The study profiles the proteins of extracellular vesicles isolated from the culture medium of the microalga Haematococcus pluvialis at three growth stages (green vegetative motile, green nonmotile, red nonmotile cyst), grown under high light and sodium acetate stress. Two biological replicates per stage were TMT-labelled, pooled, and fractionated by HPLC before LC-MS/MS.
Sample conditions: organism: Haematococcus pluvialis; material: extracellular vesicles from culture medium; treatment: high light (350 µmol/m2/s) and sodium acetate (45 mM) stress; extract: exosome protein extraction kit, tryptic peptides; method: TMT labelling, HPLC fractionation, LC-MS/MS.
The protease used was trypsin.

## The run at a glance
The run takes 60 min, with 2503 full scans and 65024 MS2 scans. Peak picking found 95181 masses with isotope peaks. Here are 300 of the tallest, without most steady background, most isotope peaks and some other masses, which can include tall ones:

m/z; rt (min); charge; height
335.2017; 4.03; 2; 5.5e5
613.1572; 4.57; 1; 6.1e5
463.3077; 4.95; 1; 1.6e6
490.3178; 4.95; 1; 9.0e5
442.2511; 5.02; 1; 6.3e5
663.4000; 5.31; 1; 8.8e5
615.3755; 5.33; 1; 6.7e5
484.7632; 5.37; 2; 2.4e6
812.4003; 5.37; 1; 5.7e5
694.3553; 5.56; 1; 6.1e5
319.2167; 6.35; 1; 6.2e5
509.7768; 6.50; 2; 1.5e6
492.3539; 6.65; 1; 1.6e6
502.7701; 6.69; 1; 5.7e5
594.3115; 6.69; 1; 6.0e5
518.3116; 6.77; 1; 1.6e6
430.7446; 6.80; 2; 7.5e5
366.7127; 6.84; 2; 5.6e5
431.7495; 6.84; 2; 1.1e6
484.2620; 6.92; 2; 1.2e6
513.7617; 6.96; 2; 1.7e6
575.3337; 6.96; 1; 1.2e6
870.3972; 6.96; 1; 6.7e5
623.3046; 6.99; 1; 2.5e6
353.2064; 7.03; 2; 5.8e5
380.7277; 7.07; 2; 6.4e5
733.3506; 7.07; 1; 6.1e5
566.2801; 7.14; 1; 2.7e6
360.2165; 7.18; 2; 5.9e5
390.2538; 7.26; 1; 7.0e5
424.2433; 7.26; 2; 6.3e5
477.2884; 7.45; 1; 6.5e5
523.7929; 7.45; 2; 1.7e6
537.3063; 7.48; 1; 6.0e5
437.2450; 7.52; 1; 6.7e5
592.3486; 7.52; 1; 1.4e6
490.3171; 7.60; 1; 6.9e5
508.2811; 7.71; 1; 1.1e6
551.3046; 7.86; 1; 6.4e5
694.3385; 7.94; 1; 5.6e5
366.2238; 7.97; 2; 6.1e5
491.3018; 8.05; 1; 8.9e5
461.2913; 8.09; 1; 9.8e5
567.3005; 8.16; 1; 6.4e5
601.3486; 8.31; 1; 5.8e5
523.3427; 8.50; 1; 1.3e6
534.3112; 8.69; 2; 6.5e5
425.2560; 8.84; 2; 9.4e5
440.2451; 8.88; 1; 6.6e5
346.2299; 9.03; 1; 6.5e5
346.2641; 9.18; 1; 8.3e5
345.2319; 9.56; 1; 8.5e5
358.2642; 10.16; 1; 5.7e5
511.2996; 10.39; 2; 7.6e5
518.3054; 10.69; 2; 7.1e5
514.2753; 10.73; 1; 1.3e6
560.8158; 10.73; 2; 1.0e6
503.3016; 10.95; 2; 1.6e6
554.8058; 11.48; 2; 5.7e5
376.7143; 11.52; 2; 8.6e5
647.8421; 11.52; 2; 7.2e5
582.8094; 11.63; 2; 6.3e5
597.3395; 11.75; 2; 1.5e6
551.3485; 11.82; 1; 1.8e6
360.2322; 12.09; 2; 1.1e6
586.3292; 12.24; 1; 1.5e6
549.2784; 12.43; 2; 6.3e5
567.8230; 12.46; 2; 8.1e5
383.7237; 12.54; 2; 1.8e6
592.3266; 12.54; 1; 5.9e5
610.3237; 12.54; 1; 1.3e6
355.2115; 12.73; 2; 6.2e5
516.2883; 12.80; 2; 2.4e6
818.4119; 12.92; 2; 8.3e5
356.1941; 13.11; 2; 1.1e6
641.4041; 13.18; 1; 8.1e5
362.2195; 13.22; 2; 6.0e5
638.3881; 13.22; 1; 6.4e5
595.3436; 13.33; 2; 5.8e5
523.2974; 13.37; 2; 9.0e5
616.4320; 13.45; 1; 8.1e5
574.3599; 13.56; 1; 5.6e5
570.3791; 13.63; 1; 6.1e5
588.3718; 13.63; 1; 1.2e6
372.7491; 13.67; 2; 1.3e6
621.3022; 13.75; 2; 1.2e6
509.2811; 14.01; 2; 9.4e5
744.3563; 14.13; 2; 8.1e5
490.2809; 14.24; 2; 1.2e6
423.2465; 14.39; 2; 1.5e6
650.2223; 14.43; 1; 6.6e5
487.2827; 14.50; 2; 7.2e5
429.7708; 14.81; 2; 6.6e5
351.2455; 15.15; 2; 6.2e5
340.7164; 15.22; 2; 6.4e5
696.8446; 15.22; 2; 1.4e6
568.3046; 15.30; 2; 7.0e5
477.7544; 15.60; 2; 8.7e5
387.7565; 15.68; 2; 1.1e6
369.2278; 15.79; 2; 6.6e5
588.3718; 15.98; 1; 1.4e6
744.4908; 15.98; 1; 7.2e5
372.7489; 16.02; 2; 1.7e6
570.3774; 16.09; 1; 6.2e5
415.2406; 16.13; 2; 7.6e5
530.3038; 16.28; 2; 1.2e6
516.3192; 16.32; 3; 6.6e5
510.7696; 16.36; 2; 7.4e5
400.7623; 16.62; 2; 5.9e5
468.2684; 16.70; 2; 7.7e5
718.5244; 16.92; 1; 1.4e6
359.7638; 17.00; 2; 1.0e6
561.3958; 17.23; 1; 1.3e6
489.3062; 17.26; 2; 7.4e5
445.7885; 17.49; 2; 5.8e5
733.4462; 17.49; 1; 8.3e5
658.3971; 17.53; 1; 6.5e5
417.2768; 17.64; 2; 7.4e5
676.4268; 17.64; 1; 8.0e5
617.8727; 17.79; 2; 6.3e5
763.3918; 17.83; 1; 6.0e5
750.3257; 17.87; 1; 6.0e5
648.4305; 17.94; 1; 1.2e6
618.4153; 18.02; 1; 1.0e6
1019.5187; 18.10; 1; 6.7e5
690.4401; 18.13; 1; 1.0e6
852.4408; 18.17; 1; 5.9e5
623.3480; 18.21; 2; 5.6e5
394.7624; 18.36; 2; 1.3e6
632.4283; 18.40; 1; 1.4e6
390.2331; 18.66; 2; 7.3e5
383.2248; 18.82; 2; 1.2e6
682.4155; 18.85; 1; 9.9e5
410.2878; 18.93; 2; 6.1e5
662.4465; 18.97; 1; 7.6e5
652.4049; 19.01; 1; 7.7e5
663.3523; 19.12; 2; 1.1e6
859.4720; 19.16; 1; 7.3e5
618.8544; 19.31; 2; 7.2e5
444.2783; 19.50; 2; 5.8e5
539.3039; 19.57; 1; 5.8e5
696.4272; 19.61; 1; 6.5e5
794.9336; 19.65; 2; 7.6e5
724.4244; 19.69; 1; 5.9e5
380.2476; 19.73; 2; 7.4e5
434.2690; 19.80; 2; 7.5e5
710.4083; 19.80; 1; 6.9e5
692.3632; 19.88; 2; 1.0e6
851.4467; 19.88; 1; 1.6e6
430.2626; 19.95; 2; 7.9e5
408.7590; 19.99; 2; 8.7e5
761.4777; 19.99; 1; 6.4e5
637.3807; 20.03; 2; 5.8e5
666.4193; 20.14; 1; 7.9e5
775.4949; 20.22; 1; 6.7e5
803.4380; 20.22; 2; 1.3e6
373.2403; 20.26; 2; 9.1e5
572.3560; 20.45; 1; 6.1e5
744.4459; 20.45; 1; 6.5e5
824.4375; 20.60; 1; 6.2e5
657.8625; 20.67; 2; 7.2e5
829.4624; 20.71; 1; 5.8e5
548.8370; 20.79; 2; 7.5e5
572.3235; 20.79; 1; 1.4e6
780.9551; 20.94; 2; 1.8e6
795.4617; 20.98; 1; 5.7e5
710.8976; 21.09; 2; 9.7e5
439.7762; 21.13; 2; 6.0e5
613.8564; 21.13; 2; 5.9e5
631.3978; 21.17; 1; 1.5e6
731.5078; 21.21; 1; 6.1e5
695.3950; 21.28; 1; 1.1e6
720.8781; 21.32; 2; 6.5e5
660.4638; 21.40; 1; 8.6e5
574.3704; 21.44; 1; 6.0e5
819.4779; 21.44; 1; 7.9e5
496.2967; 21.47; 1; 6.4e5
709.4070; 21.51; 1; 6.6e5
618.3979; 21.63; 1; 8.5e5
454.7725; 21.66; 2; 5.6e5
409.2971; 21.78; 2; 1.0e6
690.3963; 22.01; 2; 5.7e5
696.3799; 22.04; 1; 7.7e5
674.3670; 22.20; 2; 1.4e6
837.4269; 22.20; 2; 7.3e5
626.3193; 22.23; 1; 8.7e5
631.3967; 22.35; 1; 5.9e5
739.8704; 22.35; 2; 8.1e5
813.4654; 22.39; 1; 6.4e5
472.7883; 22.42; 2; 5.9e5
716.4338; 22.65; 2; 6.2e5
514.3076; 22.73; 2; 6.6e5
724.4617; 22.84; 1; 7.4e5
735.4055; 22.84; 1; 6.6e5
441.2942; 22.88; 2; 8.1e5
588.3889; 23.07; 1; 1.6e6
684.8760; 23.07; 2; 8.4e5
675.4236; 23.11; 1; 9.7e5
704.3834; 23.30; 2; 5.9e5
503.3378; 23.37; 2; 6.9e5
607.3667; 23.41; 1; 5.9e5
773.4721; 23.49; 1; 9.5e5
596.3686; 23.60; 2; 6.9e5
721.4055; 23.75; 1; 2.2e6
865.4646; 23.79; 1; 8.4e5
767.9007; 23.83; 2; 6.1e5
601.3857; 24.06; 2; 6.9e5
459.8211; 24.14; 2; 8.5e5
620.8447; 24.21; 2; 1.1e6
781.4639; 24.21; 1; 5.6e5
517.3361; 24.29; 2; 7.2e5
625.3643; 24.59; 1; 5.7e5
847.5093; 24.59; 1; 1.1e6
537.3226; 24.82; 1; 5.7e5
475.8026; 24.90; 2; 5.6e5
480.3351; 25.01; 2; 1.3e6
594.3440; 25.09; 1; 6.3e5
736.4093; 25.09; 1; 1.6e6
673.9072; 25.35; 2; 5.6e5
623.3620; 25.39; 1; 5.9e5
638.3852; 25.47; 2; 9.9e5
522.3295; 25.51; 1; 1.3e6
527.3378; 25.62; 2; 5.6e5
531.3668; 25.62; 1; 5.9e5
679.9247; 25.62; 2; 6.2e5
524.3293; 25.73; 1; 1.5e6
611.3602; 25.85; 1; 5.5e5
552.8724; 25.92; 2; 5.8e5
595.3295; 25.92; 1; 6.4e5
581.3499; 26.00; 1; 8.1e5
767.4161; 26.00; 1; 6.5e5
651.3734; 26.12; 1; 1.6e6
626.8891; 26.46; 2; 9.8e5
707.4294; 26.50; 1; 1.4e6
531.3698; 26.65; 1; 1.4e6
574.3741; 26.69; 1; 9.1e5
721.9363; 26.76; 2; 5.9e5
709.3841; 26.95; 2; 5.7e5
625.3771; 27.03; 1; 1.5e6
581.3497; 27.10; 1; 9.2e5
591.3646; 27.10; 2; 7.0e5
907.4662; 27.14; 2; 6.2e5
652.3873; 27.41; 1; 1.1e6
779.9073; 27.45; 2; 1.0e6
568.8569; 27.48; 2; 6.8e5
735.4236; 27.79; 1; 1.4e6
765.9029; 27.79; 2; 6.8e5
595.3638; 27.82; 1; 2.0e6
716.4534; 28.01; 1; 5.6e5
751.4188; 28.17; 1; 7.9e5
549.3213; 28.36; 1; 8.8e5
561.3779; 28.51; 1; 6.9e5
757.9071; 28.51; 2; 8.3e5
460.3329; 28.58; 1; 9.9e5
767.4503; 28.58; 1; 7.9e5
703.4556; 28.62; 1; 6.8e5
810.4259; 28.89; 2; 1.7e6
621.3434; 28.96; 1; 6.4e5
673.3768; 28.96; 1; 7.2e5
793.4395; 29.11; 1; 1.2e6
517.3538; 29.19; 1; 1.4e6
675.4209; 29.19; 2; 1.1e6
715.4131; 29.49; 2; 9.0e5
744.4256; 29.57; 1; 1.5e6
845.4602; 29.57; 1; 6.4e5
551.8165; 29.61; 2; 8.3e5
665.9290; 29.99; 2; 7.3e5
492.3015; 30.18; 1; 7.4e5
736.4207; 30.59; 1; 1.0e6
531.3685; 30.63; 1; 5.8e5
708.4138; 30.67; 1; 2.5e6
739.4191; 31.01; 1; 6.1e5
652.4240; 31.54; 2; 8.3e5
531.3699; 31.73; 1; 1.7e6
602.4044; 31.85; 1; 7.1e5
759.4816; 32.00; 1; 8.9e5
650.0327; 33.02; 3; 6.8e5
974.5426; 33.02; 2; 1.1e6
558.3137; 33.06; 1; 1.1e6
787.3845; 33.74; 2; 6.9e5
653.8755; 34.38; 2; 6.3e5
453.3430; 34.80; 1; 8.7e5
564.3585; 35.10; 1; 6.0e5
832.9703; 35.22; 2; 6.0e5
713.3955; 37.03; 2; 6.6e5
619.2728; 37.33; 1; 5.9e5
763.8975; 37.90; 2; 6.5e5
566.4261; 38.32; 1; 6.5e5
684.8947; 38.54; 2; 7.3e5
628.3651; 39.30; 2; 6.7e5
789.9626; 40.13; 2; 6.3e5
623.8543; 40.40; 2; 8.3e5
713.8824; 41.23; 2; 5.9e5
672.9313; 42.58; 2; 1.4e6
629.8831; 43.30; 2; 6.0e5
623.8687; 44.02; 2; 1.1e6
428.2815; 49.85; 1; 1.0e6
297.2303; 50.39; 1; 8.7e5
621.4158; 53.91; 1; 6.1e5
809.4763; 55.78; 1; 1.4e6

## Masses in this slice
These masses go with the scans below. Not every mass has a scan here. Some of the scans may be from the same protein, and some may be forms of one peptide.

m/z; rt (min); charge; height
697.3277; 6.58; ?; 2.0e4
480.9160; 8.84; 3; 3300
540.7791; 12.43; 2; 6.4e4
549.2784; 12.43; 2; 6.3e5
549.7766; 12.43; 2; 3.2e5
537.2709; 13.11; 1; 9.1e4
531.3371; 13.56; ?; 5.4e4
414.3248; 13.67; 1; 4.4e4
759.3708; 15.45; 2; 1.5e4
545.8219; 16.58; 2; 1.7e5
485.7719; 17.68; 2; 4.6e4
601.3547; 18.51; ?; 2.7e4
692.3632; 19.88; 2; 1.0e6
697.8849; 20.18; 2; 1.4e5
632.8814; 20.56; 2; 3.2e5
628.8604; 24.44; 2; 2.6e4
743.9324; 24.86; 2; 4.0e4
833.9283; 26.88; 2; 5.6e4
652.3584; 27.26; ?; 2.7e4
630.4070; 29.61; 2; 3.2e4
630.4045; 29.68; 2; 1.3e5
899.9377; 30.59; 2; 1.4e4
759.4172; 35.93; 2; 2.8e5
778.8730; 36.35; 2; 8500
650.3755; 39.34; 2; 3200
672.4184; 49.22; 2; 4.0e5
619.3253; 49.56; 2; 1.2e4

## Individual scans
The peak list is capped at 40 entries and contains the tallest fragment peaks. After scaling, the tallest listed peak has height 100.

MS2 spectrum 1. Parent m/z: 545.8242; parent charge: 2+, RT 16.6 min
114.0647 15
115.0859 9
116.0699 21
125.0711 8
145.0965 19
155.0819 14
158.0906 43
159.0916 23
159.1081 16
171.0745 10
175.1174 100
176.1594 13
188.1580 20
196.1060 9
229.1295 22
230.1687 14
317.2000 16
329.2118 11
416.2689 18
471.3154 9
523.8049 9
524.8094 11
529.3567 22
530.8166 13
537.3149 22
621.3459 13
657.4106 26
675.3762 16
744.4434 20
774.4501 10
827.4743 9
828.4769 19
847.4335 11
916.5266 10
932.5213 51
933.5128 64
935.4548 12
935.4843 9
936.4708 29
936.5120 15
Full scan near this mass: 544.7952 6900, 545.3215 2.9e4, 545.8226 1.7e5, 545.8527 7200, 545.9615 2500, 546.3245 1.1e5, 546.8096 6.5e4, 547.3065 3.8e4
Sequence: (+229.16)-SVLQSTAR
Estimated confidence: firm, 98%
Source protein: PX domain-containing protein (HaLaN_12170, A0A699Z1F3, Haematococcus lacustris)
Peaks accounted for: 175.1174 [y1], 158.0906 [y1-NH3], 657.4106 [b4], 537.3149 [prec-NH3 2+], 529.3567 [b3], 229.1295 [y2-NH3], 744.4434 [b5], 416.2689 [b2], 317.2000 [b1], 675.3762 [y6], 230.1687 [intact tag], 774.4501 [y7], 916.5266 [b7], 827.4743 [b6-H2O]

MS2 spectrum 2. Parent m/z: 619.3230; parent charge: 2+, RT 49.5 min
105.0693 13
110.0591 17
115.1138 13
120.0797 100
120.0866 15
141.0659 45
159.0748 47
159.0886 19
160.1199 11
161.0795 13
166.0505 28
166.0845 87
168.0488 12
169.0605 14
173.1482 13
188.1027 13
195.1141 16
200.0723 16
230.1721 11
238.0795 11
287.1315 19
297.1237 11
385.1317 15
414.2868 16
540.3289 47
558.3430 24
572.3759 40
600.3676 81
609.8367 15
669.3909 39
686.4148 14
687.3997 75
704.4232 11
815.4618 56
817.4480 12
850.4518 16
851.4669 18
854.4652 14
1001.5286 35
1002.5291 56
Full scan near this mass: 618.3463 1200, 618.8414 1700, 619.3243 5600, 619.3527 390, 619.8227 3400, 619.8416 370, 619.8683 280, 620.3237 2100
Sequence: (+229.16)-LAWSQADAF
Estimated confidence: firm, 99%
Source protein: glyceraldehyde-3-phosphate dehydrogenase (NADP(+)) (phosphorylating) (HaLaN_25818, A0A6A0A0P3, Haematococcus lacustris)
Peaks accounted for: 120.0797 [imm F], 166.0845 [y1], 600.3676 [b3], 687.3997 [b4], 815.4618 [b5], 572.3759 [a3], 669.3909 [b4-H2O], 1001.5286 [b7], 287.1315 [int. SQA], 414.2868 [b2]

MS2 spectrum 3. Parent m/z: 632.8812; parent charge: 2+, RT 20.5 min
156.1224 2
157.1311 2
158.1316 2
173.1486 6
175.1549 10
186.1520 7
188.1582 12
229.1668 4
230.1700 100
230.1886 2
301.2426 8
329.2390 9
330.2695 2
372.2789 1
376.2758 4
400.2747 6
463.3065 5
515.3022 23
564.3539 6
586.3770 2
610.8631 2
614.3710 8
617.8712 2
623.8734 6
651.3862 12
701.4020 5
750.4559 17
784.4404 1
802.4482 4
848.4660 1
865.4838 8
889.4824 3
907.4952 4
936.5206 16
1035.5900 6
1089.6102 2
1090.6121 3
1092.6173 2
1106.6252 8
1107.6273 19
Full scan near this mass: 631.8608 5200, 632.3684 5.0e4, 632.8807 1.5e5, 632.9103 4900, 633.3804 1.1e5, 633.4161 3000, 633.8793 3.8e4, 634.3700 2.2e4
Sequence: (+229.16)-VADVSTSK(+229.16)
Estimated confidence: firm, 99%
Source protein: Eukaryotic translation initiation factor 5A (HaLaN_02885, A0A699YEX4, Haematococcus lacustris)
Peaks accounted for: 230.1700 [intact tag], 515.3022 [b3], 750.4559 [y5], 936.5206 [y7], 651.3862 [y4], 329.2390 [b1], 865.4838 [y6], 301.2426 [a1], 614.3710 [b4], 400.2747 [b2], 623.8734 [prec-H2O 2+], 564.3539 [y3], 701.4020 [b5], 463.3065 [y2], 802.4482 [b6], 376.2758 [y1], 889.4824 [b7], 586.3770 [a4], 784.4404 [b6-H2O], 372.2789 [a2]

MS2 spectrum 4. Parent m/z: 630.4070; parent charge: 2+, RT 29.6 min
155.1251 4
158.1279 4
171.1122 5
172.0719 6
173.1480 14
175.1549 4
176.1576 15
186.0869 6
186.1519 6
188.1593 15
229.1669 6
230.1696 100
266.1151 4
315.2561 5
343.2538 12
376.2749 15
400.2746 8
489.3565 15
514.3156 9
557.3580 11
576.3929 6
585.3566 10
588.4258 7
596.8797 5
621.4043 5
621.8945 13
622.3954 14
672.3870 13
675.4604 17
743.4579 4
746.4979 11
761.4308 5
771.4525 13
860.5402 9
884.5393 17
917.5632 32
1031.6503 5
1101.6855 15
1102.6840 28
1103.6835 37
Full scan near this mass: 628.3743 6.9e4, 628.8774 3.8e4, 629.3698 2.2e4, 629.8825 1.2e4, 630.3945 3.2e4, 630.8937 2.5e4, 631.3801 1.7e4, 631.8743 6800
Sequence: (+229.16)-IGNASVIK(+229.16)
Estimated confidence: firm, 99%
Source protein: Pyruvate kinase (HaLaN_06731, A0A699YU80, Haematococcus lacustris)
Peaks accounted for: 230.1696 [intact tag], 917.5632 [y7], 884.5393 [b7], 675.4604 [y4], 376.2749 [y1], 489.3565 [y2], 622.3954 [prec-NH3 2+ iso1], 672.3870 [b5], 621.8945 [prec-NH3 2+], 771.4525 [b6], 343.2538 [b1], 746.4979 [y5], 557.3580 [a4], 585.3566 [b4], 514.3156 [b3], 860.5402 [y6], 400.2746 [b2], 588.4258 [y3], 621.4043 [prec-H2O 2+], 315.2561 [a1], 743.4579 [a6]

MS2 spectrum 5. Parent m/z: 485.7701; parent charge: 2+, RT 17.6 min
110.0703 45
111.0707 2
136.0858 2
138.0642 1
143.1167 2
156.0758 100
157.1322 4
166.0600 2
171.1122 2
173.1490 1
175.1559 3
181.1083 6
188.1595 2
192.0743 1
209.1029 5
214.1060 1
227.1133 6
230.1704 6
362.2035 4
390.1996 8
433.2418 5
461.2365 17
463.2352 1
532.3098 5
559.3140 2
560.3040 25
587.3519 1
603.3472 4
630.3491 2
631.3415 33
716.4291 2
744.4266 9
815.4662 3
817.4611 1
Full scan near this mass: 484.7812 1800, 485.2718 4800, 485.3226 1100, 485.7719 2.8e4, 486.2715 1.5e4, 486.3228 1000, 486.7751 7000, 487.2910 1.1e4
Sequence: (+229.16)-C(+57.02)AVAIAH
Estimated confidence: firm, 98%
Source protein: Small ribosomal subunit protein uS9c (HaLaN_24137, A0A6A0A244, Haematococcus lacustris)
Peaks accounted for: 156.0758 [y1], 110.0703 [imm H], 631.3415 [b4], 560.3040 [b3], 461.2365 [b2], 744.4266 [b5], 390.1996 [b1], 227.1133 [y2], 230.1704 [intact tag], 209.1029 [y2-H2O], 433.2418 [a2], 532.3098 [a3], 603.3472 [a4], 362.2035 [a1], 815.4662 [b6], 716.4291 [a5], 143.1167 [int. AV-CO], 171.1122 [int. AV], 138.0642 [y1-H2O]

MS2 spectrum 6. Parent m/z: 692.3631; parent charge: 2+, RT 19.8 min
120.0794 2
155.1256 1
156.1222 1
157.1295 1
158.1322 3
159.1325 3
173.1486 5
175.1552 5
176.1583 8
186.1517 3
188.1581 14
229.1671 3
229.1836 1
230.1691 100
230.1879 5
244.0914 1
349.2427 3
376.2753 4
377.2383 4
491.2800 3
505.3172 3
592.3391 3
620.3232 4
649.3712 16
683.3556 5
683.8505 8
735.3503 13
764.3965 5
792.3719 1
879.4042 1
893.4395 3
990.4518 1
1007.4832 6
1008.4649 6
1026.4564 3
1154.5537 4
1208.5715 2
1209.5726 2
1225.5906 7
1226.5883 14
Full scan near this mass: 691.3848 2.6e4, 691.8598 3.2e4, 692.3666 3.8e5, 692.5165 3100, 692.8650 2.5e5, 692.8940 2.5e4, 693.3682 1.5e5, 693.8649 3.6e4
Sequence: (+229.16)-FNEDGSEK(+229.16)
Estimated confidence: firm, 99%
Source protein: Phosphate transporter (HaLaN_01420, A0A699YL75, Haematococcus lacustris)
Peaks accounted for: 230.1691 [intact tag], 649.3712 [y4], 735.3503 [b4], 683.8505 [prec-NH3 2+], 1007.4832 [y7], 683.3556 [prec-H2O 2+], 764.3965 [y5], 377.2383 [b1], 620.3232 [b3], 376.2753 [y1], 893.4395 [y6], 491.2800 [b2], 349.2427 [a1], 505.3172 [y2], 120.0794 [imm F], 792.3719 [b5], 879.4042 [b6]

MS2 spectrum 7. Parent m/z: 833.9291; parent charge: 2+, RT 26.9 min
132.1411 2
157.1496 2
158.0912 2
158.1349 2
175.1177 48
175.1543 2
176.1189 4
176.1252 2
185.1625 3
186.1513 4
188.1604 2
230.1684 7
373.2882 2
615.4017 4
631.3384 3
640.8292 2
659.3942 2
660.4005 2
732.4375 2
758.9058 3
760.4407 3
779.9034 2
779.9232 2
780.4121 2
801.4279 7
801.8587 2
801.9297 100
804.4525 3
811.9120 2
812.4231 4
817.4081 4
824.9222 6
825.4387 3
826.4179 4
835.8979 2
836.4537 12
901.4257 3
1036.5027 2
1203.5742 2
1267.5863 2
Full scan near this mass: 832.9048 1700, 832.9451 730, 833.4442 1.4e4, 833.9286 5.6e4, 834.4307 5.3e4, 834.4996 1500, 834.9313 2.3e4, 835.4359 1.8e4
Sequence: (+229.16)-GITGTTM(+15.99)EELVDR
Estimated confidence: good, 90%
Source protein: Glutaredoxin domain-containing protein (HaLaN_06727, A0A699YW23, Haematococcus lacustris)
Peaks accounted for: 801.9297 [prec-CH4SO 2+], 175.1177 [y1], 230.1684 [intact tag], 824.9222 [prec-H2O 2+], 176.1189 [y1 iso1], 631.3384 [y5], 760.4407 [b6], 659.3942 [b5], 158.0912 [y1-NH3], 1036.5027 [b8], 1267.5863 [y11]

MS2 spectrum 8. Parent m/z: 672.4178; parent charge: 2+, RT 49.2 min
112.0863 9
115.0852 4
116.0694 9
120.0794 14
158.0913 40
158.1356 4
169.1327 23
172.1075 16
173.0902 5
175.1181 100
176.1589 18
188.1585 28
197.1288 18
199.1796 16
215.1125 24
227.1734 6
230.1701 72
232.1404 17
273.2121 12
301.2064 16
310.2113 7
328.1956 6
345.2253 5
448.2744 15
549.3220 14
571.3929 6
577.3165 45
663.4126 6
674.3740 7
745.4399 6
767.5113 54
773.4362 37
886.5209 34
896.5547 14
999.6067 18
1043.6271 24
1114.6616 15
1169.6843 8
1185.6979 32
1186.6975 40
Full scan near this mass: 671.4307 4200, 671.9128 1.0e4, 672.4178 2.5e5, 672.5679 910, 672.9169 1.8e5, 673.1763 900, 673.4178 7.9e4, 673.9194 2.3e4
Sequence: (+229.16)-AFEPVLIIGR
Estimated confidence: firm, 99%
Source protein: Small ribosomal subunit protein uS9c (HaLaN_24137, A0A6A0A244, Haematococcus lacustris)
Peaks accounted for: 175.1181 [y1], 230.1701 [intact tag], 767.5113 [y7], 577.3165 [b3], 158.0913 [y1-NH3], 773.4362 [b5], 886.5209 [b6], 215.1125 [y2-NH3], 1043.6271 [y9], 169.1327 [int. PV-CO], 197.1288 [int. PV], 999.6067 [b7], 232.1404 [y2], 301.2064 [b1], 199.1796 [int. LI-CO], 448.2744 [b2], 120.0794 [imm F], 549.3220 [a3], 896.5547 [y8], 273.2121 [a1], 112.0863 [imm R-NH3], 310.2113 [int. PVL], 674.3740 [b4], 227.1734 [int. LI], 571.3929 [y5], 328.1956 [y3-NH3], 663.4126 [prec-H2O 2+], 745.4399 [a5], 345.2253 [y3]

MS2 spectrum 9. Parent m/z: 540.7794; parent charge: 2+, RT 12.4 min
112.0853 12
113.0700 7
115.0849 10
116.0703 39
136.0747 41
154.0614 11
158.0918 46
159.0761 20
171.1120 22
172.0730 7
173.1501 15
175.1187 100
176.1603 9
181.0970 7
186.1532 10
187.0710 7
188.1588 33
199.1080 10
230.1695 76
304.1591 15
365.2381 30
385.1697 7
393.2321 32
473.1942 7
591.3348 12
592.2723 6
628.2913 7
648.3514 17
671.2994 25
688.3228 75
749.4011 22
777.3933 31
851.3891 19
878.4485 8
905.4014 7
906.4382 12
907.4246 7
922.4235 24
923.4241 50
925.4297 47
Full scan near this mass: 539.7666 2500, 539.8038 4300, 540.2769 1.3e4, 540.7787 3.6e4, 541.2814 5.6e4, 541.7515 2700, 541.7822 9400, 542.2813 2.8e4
Sequence: (+229.16)-YPTGEER
Estimated confidence: fair, 65%
Source protein: NADH:ubiquinone oxidoreductase subunit 8 (HaLaN_24067, A0A6A0A2X3, Haematococcus lacustris), if the peptide is right
Peaks accounted for: 175.1187 [y1], 230.1695 [intact tag], 688.3228 [y6], 158.0918 [y1-NH3], 136.0747 [imm Y], 393.2321 [b1], 777.3933 [b5], 365.2381 [a1], 671.2994 [y6-NH3], 749.4011 [a5], 171.1120 [int. PT-CO], 159.0761 [int. TG], 648.3514 [b4], 304.1591 [y2], 112.0853 [imm R-NH3], 591.3348 [b3], 906.4382 [b6], 199.1080 [int. PT], 385.1697 [int. PTGE], 473.1942 [y4-NH3], 181.0970 [int. PT-H2O], 187.0710 [int. GE]

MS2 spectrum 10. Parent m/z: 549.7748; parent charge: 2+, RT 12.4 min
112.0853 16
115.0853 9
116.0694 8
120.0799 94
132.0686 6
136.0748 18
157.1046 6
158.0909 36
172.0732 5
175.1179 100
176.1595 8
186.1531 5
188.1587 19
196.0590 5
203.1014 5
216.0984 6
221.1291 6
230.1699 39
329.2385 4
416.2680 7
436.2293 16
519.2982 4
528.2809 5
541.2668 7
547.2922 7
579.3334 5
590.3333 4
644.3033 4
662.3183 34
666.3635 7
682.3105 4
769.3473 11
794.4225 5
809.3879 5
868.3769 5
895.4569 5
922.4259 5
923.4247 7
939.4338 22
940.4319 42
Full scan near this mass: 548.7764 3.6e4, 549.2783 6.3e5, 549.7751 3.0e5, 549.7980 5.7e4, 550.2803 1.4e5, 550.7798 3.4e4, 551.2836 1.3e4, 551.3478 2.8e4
Sequence: (+229.16)-STEDFNR at M+1
Estimated confidence: good, 85%
Source protein: Uncharacterized protein (HaLaN_10274, A0A699Z5R4, Haematococcus lacustris)
Peaks accounted for: 175.1179 [y1], 120.0799 [imm F], 230.1699 [intact tag], 158.0909 [y1-NH3], 662.3183 [b4], 112.0853 [imm R-NH3], 436.2293 [y3], 923.4247 [b6], 547.2922 [b3], 809.3879 [b5], 519.2982 [a3], 644.3033 [b4-H2O]

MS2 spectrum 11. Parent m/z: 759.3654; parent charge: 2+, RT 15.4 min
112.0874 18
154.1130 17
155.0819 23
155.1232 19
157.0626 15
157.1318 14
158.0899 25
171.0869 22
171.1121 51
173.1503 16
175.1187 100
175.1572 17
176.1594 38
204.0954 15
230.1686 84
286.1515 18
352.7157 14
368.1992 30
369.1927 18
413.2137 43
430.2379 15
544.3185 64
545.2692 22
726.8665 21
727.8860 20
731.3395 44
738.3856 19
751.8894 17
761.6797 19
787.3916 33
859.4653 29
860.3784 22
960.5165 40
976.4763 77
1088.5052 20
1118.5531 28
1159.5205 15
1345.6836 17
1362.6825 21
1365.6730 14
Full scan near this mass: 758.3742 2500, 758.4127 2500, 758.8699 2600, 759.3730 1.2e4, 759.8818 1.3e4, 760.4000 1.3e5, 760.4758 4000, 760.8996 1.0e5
Sequence: (+229.16)-EADADEEVPTGR
Estimated confidence: firm, 99%
Source protein: HATPase_c domain-containing protein (HaLaN_18839, A0A699ZFL3, Haematococcus lacustris)
Peaks accounted for: 175.1187 [y1], 230.1686 [intact tag], 731.3395 [b5], 413.2137 [y4-NH3], 787.3916 [y7], 158.0899 [y1-NH3], 545.2692 [b3], 860.3784 [b6], 1088.5052 [b8], 112.0874 [imm R-NH3], 1159.5205 [y11], 430.2379 [y4]

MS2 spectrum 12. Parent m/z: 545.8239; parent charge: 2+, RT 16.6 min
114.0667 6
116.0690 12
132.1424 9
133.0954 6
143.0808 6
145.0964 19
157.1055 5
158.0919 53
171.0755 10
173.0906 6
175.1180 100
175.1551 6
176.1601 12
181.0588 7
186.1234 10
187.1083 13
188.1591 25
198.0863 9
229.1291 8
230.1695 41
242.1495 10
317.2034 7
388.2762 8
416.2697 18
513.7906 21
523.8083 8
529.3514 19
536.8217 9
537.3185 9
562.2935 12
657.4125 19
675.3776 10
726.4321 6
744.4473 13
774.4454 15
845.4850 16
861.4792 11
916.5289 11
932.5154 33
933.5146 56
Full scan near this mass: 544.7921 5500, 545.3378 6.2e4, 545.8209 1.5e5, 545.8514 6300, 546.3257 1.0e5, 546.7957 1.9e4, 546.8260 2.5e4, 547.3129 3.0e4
The same precursor as scan 1 and at about the same time. The peaks in common include that scan's b2, b3, b4, b5, b7, y1, y6 and y7.
Sequence: (+229.16)-SVLQSTAR
Estimated confidence: firm, 99%
Source protein: PX domain-containing protein (HaLaN_12170, A0A699Z1F3, Haematococcus lacustris)
Peaks accounted for: 175.1180 [y1], 158.0919 [y1-NH3], 230.1695 [intact tag], 529.3514 [b3], 657.4125 [b4], 145.0964 [int. TA-CO], 416.2697 [b2], 845.4850 [b6], 774.4454 [y7], 744.4473 [b5], 562.2935 [y5], 916.5289 [b7], 242.1495 [int. LQ], 675.3776 [y6], 537.3185 [prec-H2O 2+ iso1], 536.8217 [prec-H2O 2+], 229.1291 [y2-NH3], 388.2762 [a2], 317.2034 [b1], 726.4321 [b5-H2O], 173.0906 [int. TA]

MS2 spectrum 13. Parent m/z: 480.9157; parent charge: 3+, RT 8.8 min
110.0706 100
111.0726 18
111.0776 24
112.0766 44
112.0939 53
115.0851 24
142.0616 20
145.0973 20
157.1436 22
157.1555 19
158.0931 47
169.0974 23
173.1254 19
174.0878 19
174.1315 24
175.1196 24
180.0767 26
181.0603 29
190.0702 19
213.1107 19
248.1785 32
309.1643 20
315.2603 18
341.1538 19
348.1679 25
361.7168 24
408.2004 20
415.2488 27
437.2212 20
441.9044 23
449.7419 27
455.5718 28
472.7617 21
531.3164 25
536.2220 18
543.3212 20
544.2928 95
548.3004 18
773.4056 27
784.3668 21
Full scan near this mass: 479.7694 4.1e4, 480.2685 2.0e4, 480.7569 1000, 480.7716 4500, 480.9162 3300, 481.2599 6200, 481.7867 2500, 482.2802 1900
Sequence: no peptide assigned

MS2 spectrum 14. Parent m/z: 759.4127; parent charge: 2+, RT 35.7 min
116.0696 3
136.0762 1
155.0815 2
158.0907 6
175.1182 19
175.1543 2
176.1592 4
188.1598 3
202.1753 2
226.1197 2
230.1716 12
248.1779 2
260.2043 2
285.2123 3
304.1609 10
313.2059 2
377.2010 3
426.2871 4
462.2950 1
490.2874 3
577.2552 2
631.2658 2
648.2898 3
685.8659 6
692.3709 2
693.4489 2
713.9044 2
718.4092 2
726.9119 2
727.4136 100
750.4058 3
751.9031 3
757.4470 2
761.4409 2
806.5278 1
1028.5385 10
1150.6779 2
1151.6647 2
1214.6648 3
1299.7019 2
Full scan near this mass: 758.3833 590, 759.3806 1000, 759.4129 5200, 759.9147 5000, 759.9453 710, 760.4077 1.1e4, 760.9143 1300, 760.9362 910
Sequence: (+229.16)-M(+15.99)LPGIIAASDER
Estimated confidence: firm, 99%
Source protein: F-ATPase protein 6 (HaLaN_12278, A0A699Z097, Haematococcus lacustris)
Peaks accounted for: 727.4136 [prec-CH4SO 2+], 175.1182 [y1], 230.1716 [intact tag], 1028.5385 [y10], 304.1609 [y2], 158.0907 [y1-NH3], 426.2871 [b2-CH4SO], 377.2010 [b1], 490.2874 [b2], 1214.6648 [b10], 750.4058 [prec-H2O 2+], 648.2898 [y6], 577.2552 [y5], 757.4470 [b5], 631.2658 [y6-NH3], 693.4489 [b5-CH4SO], 806.5278 [b6-CH4SO], 462.2950 [a2]

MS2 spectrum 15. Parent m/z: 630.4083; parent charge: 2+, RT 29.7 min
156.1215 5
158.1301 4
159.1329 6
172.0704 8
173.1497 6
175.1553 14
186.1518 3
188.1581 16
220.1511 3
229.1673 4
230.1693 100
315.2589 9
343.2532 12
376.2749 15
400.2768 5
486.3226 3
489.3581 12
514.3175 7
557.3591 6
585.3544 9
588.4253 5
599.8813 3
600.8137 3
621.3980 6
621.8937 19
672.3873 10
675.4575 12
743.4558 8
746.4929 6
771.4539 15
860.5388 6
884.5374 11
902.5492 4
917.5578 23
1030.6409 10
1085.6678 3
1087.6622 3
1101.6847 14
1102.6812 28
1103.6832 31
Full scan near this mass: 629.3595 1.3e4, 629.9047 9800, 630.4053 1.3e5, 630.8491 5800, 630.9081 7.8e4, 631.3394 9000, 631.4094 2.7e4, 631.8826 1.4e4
Same precursor as scan 4 and at about the same time. The peaks in common include scan 4's b7, y1, y2, y3, y4, y5, y6 and y7.
Sequence: (+229.16)-IGNASVIK(+229.16)
Estimated confidence: firm, 99%
Source protein: Pyruvate kinase (HaLaN_06731, A0A699YU80, Haematococcus lacustris)
Peaks accounted for: 230.1693 [intact tag], 917.5578 [y7], 621.8937 [prec-NH3 2+], 771.4539 [b6], 376.2749 [y1], 489.3581 [y2], 675.4575 [y4], 343.2532 [b1], 884.5374 [b7], 672.3873 [b5], 315.2589 [a1], 585.3544 [b4], 743.4558 [a6], 514.3175 [b3], 860.5388 [y6], 557.3591 [a4], 746.4929 [y5], 621.3980 [prec-H2O 2+], 400.2768 [b2], 588.4253 [y3], 486.3226 [a3]

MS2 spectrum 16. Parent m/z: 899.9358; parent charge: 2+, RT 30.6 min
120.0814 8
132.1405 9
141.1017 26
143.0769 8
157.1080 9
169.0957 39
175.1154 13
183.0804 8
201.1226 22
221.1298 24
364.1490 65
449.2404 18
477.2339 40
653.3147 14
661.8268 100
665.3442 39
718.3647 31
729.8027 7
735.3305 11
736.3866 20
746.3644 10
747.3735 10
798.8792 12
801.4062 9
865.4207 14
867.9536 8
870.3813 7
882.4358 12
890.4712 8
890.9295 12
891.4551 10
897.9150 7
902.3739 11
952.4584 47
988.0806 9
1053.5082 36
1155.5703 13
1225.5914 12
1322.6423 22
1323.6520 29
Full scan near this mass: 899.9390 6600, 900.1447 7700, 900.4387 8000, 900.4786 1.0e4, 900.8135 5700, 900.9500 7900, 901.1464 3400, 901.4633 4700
Sequence: TFDLPATTSEAC(+57.02)EK(+229.16)
Estimated confidence: firm, 99%
Source protein: Importin N-terminal domain-containing protein (HaLaN_19738, A0A699ZJ15, Haematococcus lacustris)
Peaks accounted for: 661.8268 [y10 2+], 364.1490 [b3], 952.4584 [y6], 477.2339 [b4], 169.0957 [int. PA], 665.3442 [y3], 1053.5082 [y7], 718.3647 [y11 2+], 1323.6520 [y10 iso1], 141.1017 [int. PA-CO], 221.1298 [a2], 1322.6423 [y10], 736.3866 [y4], 449.2404 [a4], 653.3147 [y10-NH3 2+], 865.4207 [y5], 1225.5914 [y9], 890.9295 [prec-H2O 2+], 746.3644 [b7], 120.0814 [imm F]

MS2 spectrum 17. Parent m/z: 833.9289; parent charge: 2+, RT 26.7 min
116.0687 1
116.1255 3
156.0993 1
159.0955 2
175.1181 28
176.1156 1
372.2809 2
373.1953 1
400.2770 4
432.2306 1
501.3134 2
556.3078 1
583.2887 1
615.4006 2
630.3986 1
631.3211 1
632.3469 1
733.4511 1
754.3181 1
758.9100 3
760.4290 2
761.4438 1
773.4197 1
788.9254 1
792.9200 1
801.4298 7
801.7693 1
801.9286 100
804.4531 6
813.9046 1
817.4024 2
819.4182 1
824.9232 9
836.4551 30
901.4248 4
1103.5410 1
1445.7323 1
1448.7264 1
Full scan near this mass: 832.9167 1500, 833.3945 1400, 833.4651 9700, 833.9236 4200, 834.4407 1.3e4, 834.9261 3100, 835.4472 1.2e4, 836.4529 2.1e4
Sequence: (+229.16)-GITGTTM(+15.99)EELVDR
Estimated confidence: good, 90%
Source protein: Glutaredoxin domain-containing protein (HaLaN_06727, A0A699YW23, Haematococcus lacustris)
Peaks accounted for: 801.9286 [prec-CH4SO 2+], 175.1181 [y1], 824.9232 [prec-H2O 2+], 400.2770 [b2], 760.4290 [b6], 372.2809 [a2], 501.3134 [b3]

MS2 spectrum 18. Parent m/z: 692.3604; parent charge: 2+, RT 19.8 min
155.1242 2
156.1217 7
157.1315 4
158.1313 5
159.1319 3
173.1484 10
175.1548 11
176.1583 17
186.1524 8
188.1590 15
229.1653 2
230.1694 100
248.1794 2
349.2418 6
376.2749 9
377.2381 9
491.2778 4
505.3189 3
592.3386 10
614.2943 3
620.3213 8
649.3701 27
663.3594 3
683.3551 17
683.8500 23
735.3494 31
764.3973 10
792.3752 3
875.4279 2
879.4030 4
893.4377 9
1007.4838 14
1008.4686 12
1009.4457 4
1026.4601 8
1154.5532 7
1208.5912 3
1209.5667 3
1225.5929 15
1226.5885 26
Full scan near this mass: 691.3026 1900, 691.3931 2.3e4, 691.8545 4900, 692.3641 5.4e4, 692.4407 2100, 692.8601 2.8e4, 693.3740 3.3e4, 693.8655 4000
The same precursor as scan 6 and at about the same time. The peaks in common include that scan's b5, b6, y1, y2, y4, y5, y6 and y7.
Sequence: (+229.16)-FNEDGSEK(+229.16)
Estimated confidence: firm, 99%
Source protein: Phosphate transporter (HaLaN_01420, A0A699YL75, Haematococcus lacustris)
Peaks accounted for: 230.1694 [intact tag], 735.3494 [b4], 649.3701 [y4], 683.8500 [prec-NH3 2+], 683.3551 [prec-H2O 2+], 1007.4838 [y7], 764.3973 [y5], 377.2381 [b1], 893.4377 [y6], 376.2749 [y1], 620.3213 [b3], 349.2418 [a1], 879.4030 [b6], 491.2778 [b2], 505.3189 [y2], 792.3752 [b5], 875.4279 [y6-H2O]

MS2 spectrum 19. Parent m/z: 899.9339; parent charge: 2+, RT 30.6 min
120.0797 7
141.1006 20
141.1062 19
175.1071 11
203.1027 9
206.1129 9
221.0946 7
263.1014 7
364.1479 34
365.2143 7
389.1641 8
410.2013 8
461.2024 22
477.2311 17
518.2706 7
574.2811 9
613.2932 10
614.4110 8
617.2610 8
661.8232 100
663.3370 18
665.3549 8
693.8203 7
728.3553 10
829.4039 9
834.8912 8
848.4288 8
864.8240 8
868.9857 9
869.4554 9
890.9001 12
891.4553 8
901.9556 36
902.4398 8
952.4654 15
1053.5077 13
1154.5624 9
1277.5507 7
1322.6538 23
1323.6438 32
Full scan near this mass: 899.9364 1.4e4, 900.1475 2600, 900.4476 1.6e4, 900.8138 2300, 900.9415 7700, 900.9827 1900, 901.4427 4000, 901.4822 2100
Same precursor as scan 16 and at about the same time. Shared peaks include that scan's b3, b4, y3, y6, y7, y10 and y10 2+.
Sequence: TFDLPATTSEAC(+57.02)EK(+229.16)
Estimated confidence: firm, 99%
Source protein: Importin N-terminal domain-containing protein (HaLaN_19738, A0A699ZJ15, Haematococcus lacustris)
Peaks accounted for: 661.8232 [y10 2+], 364.1479 [b3], 1322.6538 [y10], 477.2311 [b4], 952.4654 [y6], 1053.5077 [y7], 175.1071 [int. TT-CO], 728.3553 [b7-H2O], 613.2932 [y9 2+], 203.1027 [int. TT], 574.2811 [b5], 829.4039 [b8-H2O], 1154.5624 [y8], 389.1641 [int. TSEA], 665.3549 [y3], 120.0797 [imm F], 263.1014 [int. FD]

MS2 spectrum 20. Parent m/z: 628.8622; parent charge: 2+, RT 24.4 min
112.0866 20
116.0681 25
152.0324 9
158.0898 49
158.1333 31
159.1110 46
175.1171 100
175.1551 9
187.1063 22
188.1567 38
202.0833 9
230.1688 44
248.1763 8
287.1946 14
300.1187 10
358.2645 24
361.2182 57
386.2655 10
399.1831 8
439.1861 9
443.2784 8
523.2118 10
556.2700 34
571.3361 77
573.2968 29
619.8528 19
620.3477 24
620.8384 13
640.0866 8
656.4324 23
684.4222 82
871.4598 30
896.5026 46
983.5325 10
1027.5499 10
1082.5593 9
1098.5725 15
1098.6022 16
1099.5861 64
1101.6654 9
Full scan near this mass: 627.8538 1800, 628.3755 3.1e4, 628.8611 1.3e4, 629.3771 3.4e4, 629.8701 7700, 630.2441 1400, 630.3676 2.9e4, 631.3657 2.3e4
Sequence: (+229.16)-GVGQIPDSVR
Estimated confidence: firm, 99%
Source protein: TPR_REGION domain-containing protein (HaLaN_00893, A0A699YGY1, Haematococcus lacustris)
Peaks accounted for: 175.1171 [y1], 684.4222 [b5], 571.3361 [b4], 361.2182 [y3], 158.0898 [y1-NH3], 896.5026 [b7], 159.1110 [int. SV-CO], 230.1688 [intact tag], 556.2700 [y5-NH3], 871.4598 [y8], 573.2968 [y5], 358.2645 [a2], 620.3477 [prec-NH3 2+], 187.1063 [int. SV], 112.0866 [imm R-NH3], 619.8528 [prec-H2O 2+], 287.1946 [b1], 300.1187 [int. PDS], 983.5325 [b8], 443.2784 [b3], 399.1831 [int. PDSV]

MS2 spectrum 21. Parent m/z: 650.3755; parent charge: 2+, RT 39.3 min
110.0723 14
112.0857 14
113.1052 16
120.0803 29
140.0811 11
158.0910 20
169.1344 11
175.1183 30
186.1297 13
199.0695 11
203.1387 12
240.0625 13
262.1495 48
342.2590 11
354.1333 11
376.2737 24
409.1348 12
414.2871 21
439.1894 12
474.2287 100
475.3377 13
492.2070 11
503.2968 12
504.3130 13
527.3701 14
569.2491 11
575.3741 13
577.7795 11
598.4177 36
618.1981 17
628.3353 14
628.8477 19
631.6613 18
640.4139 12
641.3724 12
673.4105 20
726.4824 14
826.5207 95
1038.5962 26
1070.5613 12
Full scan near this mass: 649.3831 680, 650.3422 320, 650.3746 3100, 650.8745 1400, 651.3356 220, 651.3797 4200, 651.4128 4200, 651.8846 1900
Sequence: (+229.16)-LALAIDPDSR
Estimated confidence: firm, 99%
Source protein: TPR_REGION domain-containing protein (HaLaN_22213, A0A699ZXQ1, Haematococcus lacustris)
Peaks accounted for: 474.2287 [y4], 826.5207 [b6], 262.1495 [y2], 175.1183 [y1], 1038.5962 [b8], 414.2871 [b2], 158.0910 [y1-NH3], 112.0857 [imm R-NH3], 527.3701 [b3], 641.3724 [prec-H2O 2+]

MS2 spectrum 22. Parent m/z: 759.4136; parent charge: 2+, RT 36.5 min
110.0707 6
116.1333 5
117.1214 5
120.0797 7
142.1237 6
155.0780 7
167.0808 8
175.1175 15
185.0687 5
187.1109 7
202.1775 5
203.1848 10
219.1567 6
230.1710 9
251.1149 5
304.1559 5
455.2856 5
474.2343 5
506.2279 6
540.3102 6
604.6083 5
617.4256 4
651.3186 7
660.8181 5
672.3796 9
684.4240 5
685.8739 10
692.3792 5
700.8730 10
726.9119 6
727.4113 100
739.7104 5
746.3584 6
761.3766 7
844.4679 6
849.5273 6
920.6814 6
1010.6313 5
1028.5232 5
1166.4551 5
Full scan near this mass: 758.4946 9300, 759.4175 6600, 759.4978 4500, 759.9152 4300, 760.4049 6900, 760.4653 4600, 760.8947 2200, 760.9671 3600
Same precursor as scan 14. Shared peaks include scan 14's y1, y2 and y10.
Sequence: (+229.16)-M(+15.99)LPGIIAASDER
Estimated confidence: good, 90%
Source protein: F-ATPase protein 6 (HaLaN_12278, A0A699Z097, Haematococcus lacustris)
Peaks accounted for: 727.4113 [prec-CH4SO 2+], 175.1175 [y1], 761.3766 [y7], 506.2279 [y4], 1028.5232 [y10], 304.1559 [y2]

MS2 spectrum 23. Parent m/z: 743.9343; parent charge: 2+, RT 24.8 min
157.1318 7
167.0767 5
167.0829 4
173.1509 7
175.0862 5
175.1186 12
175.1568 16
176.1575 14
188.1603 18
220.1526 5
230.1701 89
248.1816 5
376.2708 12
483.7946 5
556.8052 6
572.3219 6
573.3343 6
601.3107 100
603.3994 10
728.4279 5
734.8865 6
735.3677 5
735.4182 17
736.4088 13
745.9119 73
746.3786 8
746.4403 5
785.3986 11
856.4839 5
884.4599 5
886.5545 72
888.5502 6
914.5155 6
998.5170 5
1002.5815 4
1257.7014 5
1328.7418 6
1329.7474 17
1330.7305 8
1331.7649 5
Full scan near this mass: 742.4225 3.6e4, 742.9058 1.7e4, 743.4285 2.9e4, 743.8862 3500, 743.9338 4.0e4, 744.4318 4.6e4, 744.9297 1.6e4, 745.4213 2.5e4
Sequence: (+229.16)-AGGADPSVNIK(+229.16)
Estimated confidence: firm, 98%
Source protein: Transcriptional regulatory protein (HaLaN_17991, A0A699ZDM9, Haematococcus lacustris)
Peaks accounted for: 601.3107 [b5], 230.1701 [intact tag], 886.5545 [y6], 735.4182 [prec-NH3 2+], 376.2708 [y1], 785.3986 [b7], 603.3994 [y3], 556.8052 [y9-NH3 2+], 998.5170 [b9], 884.4599 [b8]

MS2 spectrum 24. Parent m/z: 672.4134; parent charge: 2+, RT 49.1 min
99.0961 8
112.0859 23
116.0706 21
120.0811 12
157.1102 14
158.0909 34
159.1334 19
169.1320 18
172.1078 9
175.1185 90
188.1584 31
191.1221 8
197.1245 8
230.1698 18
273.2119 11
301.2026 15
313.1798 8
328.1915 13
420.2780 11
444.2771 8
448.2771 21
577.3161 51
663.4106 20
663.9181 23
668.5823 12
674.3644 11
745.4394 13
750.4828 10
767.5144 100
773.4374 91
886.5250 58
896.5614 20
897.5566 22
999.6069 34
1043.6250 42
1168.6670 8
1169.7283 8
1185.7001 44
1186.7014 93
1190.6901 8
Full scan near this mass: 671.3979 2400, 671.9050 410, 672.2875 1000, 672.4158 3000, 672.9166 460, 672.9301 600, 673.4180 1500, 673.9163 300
The same precursor as scan 8 and at about the same time. The peaks in common include that scan's b4, b5, b6, b7, y1, y7, y8 and y9.
Sequence: (+229.16)-AFEPVLIIGR
Estimated confidence: firm, 99%
Source protein: Small ribosomal subunit protein uS9c (HaLaN_24137, A0A6A0A244, Haematococcus lacustris)
Peaks accounted for: 767.5144 [y7], 773.4374 [b5], 175.1185 [y1], 886.5250 [b6], 577.3161 [b3], 1043.6250 [y9], 158.0909 [y1-NH3], 999.6069 [b7], 663.9181 [prec-H2O 2+ iso1], 112.0859 [imm R-NH3], 897.5566 [y8 iso1], 448.2771 [b2], 663.4106 [prec-H2O 2+], 896.5614 [y8], 230.1698 [intact tag], 301.2026 [b1], 157.1102 [y1-H2O], 328.1915 [y3-NH3], 745.4394 [a5], 120.0811 [imm F], 674.3644 [b4], 273.2119 [a1], 420.2780 [a2], 750.4828 [y7-NH3], 1169.7283 [b9]

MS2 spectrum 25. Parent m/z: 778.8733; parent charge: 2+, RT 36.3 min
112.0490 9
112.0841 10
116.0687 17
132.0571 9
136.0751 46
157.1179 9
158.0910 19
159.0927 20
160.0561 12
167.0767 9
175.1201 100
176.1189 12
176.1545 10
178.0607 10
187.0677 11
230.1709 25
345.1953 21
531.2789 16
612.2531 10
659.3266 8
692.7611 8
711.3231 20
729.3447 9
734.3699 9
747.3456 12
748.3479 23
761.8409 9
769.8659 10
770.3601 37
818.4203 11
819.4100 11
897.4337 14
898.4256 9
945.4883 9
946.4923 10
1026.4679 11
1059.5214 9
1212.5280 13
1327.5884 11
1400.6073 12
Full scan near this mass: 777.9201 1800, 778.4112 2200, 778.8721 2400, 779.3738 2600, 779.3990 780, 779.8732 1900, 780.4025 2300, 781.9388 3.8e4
Sequence: (+229.16)-DWESVVNYC(+57.02)R
Estimated confidence: firm, 99%
Source protein: Importin N-terminal domain-containing protein (HaLaN_19738, A0A699ZJ15, Haematococcus lacustris)
Peaks accounted for: 175.1201 [y1], 136.0751 [imm Y], 770.3601 [prec-NH3 2+], 230.1709 [intact tag], 345.1953 [b1], 711.3231 [y5], 159.0927 [imm W], 158.0910 [y1-NH3], 531.2789 [b2], 897.4337 [y7], 1212.5280 [y9], 747.3456 [b4], 1026.4679 [y8], 612.2531 [y4], 769.8659 [prec-H2O 2+], 946.4923 [b6 iso1], 945.4883 [b6], 1059.5214 [b7], 729.3447 [b4-H2O]

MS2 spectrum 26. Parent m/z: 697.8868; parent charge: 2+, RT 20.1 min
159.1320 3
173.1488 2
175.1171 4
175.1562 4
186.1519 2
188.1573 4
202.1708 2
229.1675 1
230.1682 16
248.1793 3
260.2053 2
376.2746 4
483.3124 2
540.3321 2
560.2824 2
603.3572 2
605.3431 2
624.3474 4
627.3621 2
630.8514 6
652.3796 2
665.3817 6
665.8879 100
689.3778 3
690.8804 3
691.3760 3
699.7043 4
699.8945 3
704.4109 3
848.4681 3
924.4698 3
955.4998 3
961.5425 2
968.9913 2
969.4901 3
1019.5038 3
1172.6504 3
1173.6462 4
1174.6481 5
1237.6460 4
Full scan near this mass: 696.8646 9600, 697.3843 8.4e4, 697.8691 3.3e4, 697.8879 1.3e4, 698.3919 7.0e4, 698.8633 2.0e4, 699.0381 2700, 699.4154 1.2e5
Sequence: (+229.16)-GM(+15.99)LGSVNDK(+229.16)
Estimated confidence: good, 90%
Source protein: t-SNARE coiled-coil homology domain-containing protein (HaLaN_13317, A0A699ZC26, Haematococcus lacustris)
Peaks accounted for: 665.8879 [prec-CH4SO 2+], 230.1682 [intact tag], 376.2746 [y1], 1019.5038 [b8], 848.4681 [y6], 955.4998 [b8-CH4SO], 691.3760 [b5], 689.3778 [prec-NH3 2+], 704.4109 [y4], 483.3124 [b3-CH4SO], 961.5425 [y7], 627.3621 [b5-CH4SO], 540.3321 [b4-CH4SO], 605.3431 [y3]

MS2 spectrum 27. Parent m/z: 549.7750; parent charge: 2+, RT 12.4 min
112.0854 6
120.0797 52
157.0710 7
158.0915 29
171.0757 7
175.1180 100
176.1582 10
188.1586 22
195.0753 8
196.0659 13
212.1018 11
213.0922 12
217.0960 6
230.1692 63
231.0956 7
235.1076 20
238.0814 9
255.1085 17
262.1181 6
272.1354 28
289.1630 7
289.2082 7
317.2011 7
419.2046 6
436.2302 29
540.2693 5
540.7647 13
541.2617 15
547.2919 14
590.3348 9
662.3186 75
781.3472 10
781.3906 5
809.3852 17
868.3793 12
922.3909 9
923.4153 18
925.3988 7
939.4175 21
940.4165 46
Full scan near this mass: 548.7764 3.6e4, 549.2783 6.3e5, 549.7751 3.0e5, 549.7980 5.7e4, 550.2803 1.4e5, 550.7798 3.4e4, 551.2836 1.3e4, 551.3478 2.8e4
Sequence: (+229.16)-STEDFNR at M+1
Estimated confidence: firm, 98%
Source protein: Uncharacterized protein (HaLaN_10274, A0A699Z5R4, Haematococcus lacustris)
Peaks accounted for: 175.1180 [y1], 662.3186 [b4], 230.1692 [intact tag], 120.0797 [imm F], 158.0915 [y1-NH3], 436.2302 [y3], 272.1354 [y2-NH3], 809.3852 [b5], 541.2617 [prec-NH3 2+ iso1], 547.2919 [b3], 540.7647 [prec-NH3 2+], 781.3472 [y6], 317.2011 [b1], 231.0956 [int. TE], 289.2082 [a1], 289.1630 [y2], 112.0854 [imm R-NH3], 419.2046 [y3-NH3], 262.1181 [int. FN], 540.2693 [prec-H2O 2+], 781.3906 [a5]

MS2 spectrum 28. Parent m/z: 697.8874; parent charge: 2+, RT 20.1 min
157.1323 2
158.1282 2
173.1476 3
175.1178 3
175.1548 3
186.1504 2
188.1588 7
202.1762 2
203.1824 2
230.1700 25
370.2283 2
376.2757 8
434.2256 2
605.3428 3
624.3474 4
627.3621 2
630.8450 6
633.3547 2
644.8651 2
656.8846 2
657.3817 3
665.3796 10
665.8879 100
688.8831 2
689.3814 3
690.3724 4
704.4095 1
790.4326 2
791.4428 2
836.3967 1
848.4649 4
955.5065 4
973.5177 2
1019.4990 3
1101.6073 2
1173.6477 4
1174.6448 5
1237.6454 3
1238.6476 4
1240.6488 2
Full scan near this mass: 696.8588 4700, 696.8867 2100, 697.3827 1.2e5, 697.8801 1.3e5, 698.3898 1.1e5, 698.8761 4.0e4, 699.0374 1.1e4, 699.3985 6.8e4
The same precursor as scan 26 and at about the same time. Shared peaks include that scan's b8, y1, y3, y4 and y6.
Sequence: (+229.16)-GM(+15.99)LGSVNDK(+229.16)
Estimated confidence: good, 90%
Source protein: t-SNARE coiled-coil homology domain-containing protein (HaLaN_13317, A0A699ZC26, Haematococcus lacustris)
Peaks accounted for: 665.8879 [prec-CH4SO 2+], 230.1700 [intact tag], 376.2757 [y1], 955.5065 [b8-CH4SO], 848.4649 [y6], 1019.4990 [b8], 605.3428 [y3], 791.4428 [y5], 790.4326 [b6], 370.2283 [b2-CH4SO], 688.8831 [prec-H2O 2+], 627.3621 [b5-CH4SO], 434.2256 [b2], 704.4095 [y4]

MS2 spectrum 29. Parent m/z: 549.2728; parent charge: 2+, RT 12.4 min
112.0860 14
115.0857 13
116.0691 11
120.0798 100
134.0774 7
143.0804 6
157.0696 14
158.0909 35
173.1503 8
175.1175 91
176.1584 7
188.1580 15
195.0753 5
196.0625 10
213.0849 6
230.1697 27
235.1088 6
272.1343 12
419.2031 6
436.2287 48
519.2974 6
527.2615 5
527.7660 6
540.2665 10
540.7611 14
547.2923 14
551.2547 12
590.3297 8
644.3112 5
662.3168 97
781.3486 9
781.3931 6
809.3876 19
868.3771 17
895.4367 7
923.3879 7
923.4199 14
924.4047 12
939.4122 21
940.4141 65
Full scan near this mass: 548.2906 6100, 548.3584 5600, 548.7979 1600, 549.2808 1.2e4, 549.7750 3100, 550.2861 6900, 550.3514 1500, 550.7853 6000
Sequence: (+229.16)-STEDFNR
Estimated confidence: fair, 75%
Source protein: Uncharacterized protein (HaLaN_10274, A0A699Z5R4, Haematococcus lacustris), if the peptide is right
Peaks accounted for: 120.0798 [imm F], 662.3168 [b4], 175.1175 [y1], 436.2287 [y3], 158.0909 [y1-NH3], 230.1697 [intact tag], 809.3876 [b5], 112.0860 [imm R-NH3], 540.7611 [prec-NH3 2+], 923.4199 [b6], 547.2923 [b3], 551.2547 [y4], 272.1343 [y2-NH3], 540.2665 [prec-H2O 2+], 781.3486 [y6], 895.4367 [a6], 519.2974 [a3], 781.3931 [a5], 419.2031 [y3-NH3], 644.3112 [b4-H2O]

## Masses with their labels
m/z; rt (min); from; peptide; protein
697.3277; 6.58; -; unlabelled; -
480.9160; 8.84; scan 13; unlabelled; -
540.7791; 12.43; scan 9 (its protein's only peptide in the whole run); (+229.16)-YPTGEER (uncertain); NADH:ubiquinone oxidoreductase subunit 8 (A0A6A0A2X3), if the peptide is right (rests on one peptide)
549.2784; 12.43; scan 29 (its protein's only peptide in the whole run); (+229.16)-STEDFNR (uncertain); Uncharacterized protein (A0A699Z5R4), if the peptide is right (rests on one peptide)
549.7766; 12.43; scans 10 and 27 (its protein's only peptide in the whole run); (+229.16)-STEDFNR at M+1; Uncharacterized protein (A0A699Z5R4) (rests on one peptide)
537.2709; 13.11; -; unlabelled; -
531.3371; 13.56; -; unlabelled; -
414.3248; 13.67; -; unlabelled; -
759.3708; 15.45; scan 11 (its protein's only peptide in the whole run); (+229.16)-EADADEEVPTGR; HATPase_c domain-containing protein (A0A699ZFL3) (rests on one peptide)
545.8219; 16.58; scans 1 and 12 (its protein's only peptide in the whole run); (+229.16)-SVLQSTAR; PX domain-containing protein (A0A699Z1F3) (rests on one peptide)
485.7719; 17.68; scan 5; (+229.16)-C(+57.02)AVAIAH; Small ribosomal subunit protein uS9c (A0A6A0A244)
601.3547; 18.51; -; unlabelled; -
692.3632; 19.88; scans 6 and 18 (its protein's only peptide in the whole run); (+229.16)-FNEDGSEK(+229.16); Phosphate transporter (A0A699YL75) (rests on one peptide)
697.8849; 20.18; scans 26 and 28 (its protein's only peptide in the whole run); (+229.16)-GM(+15.99)LGSVNDK(+229.16); t-SNARE coiled-coil homology domain-containing protein (A0A699ZC26) (rests on one peptide)
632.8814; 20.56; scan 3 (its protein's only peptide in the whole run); (+229.16)-VADVSTSK(+229.16); Eukaryotic translation initiation factor 5A (A0A699YEX4) (rests on one peptide)
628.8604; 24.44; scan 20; (+229.16)-GVGQIPDSVR; TPR_REGION domain-containing protein (A0A699YGY1)
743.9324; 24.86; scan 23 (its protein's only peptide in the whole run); (+229.16)-AGGADPSVNIK(+229.16); Transcriptional regulatory protein (A0A699ZDM9) (rests on one peptide)
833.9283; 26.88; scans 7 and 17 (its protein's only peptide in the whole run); (+229.16)-GITGTTM(+15.99)EELVDR; Glutaredoxin domain-containing protein (A0A699YW23) (rests on one peptide)
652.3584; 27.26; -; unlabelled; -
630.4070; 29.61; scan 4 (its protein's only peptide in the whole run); (+229.16)-IGNASVIK(+229.16); Pyruvate kinase (A0A699YU80) (rests on one peptide)
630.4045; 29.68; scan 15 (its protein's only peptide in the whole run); (+229.16)-IGNASVIK(+229.16); Pyruvate kinase (A0A699YU80) (rests on one peptide)
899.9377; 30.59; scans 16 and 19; TFDLPATTSEAC(+57.02)EK(+229.16); Importin N-terminal domain-containing protein (A0A699ZJ15)
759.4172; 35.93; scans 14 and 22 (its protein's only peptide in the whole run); (+229.16)-M(+15.99)LPGIIAASDER; F-ATPase protein 6 (A0A699Z097) (rests on one peptide)
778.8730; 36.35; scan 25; (+229.16)-DWESVVNYC(+57.02)R; Importin N-terminal domain-containing protein (A0A699ZJ15)
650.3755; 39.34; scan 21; (+229.16)-LALAIDPDSR; TPR_REGION domain-containing protein (A0A699ZXQ1)
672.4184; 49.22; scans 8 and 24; (+229.16)-AFEPVLIIGR; Small ribosomal subunit protein uS9c (A0A6A0A244)
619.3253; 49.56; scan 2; (+229.16)-LAWSQADAF; glyceraldehyde-3-phosphate dehydrogenase (NADP(+)) (phosphorylating) (A0A6A0A0P3)

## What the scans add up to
- Scans 5, 8 and 24: 2 peptides of Small ribosomal subunit protein uS9c (HaLaN_24137, A0A6A0A244, Haematococcus lacustris). These scans cover residues 16-22 and 49-58 of its 144 residues.
- Scans 16, 19 and 25: 2 peptides of Importin N-terminal domain-containing protein (HaLaN_19738, A0A699ZJ15, Haematococcus lacustris). These scans cover residues 271-284 and 556-565 of its 589 residues.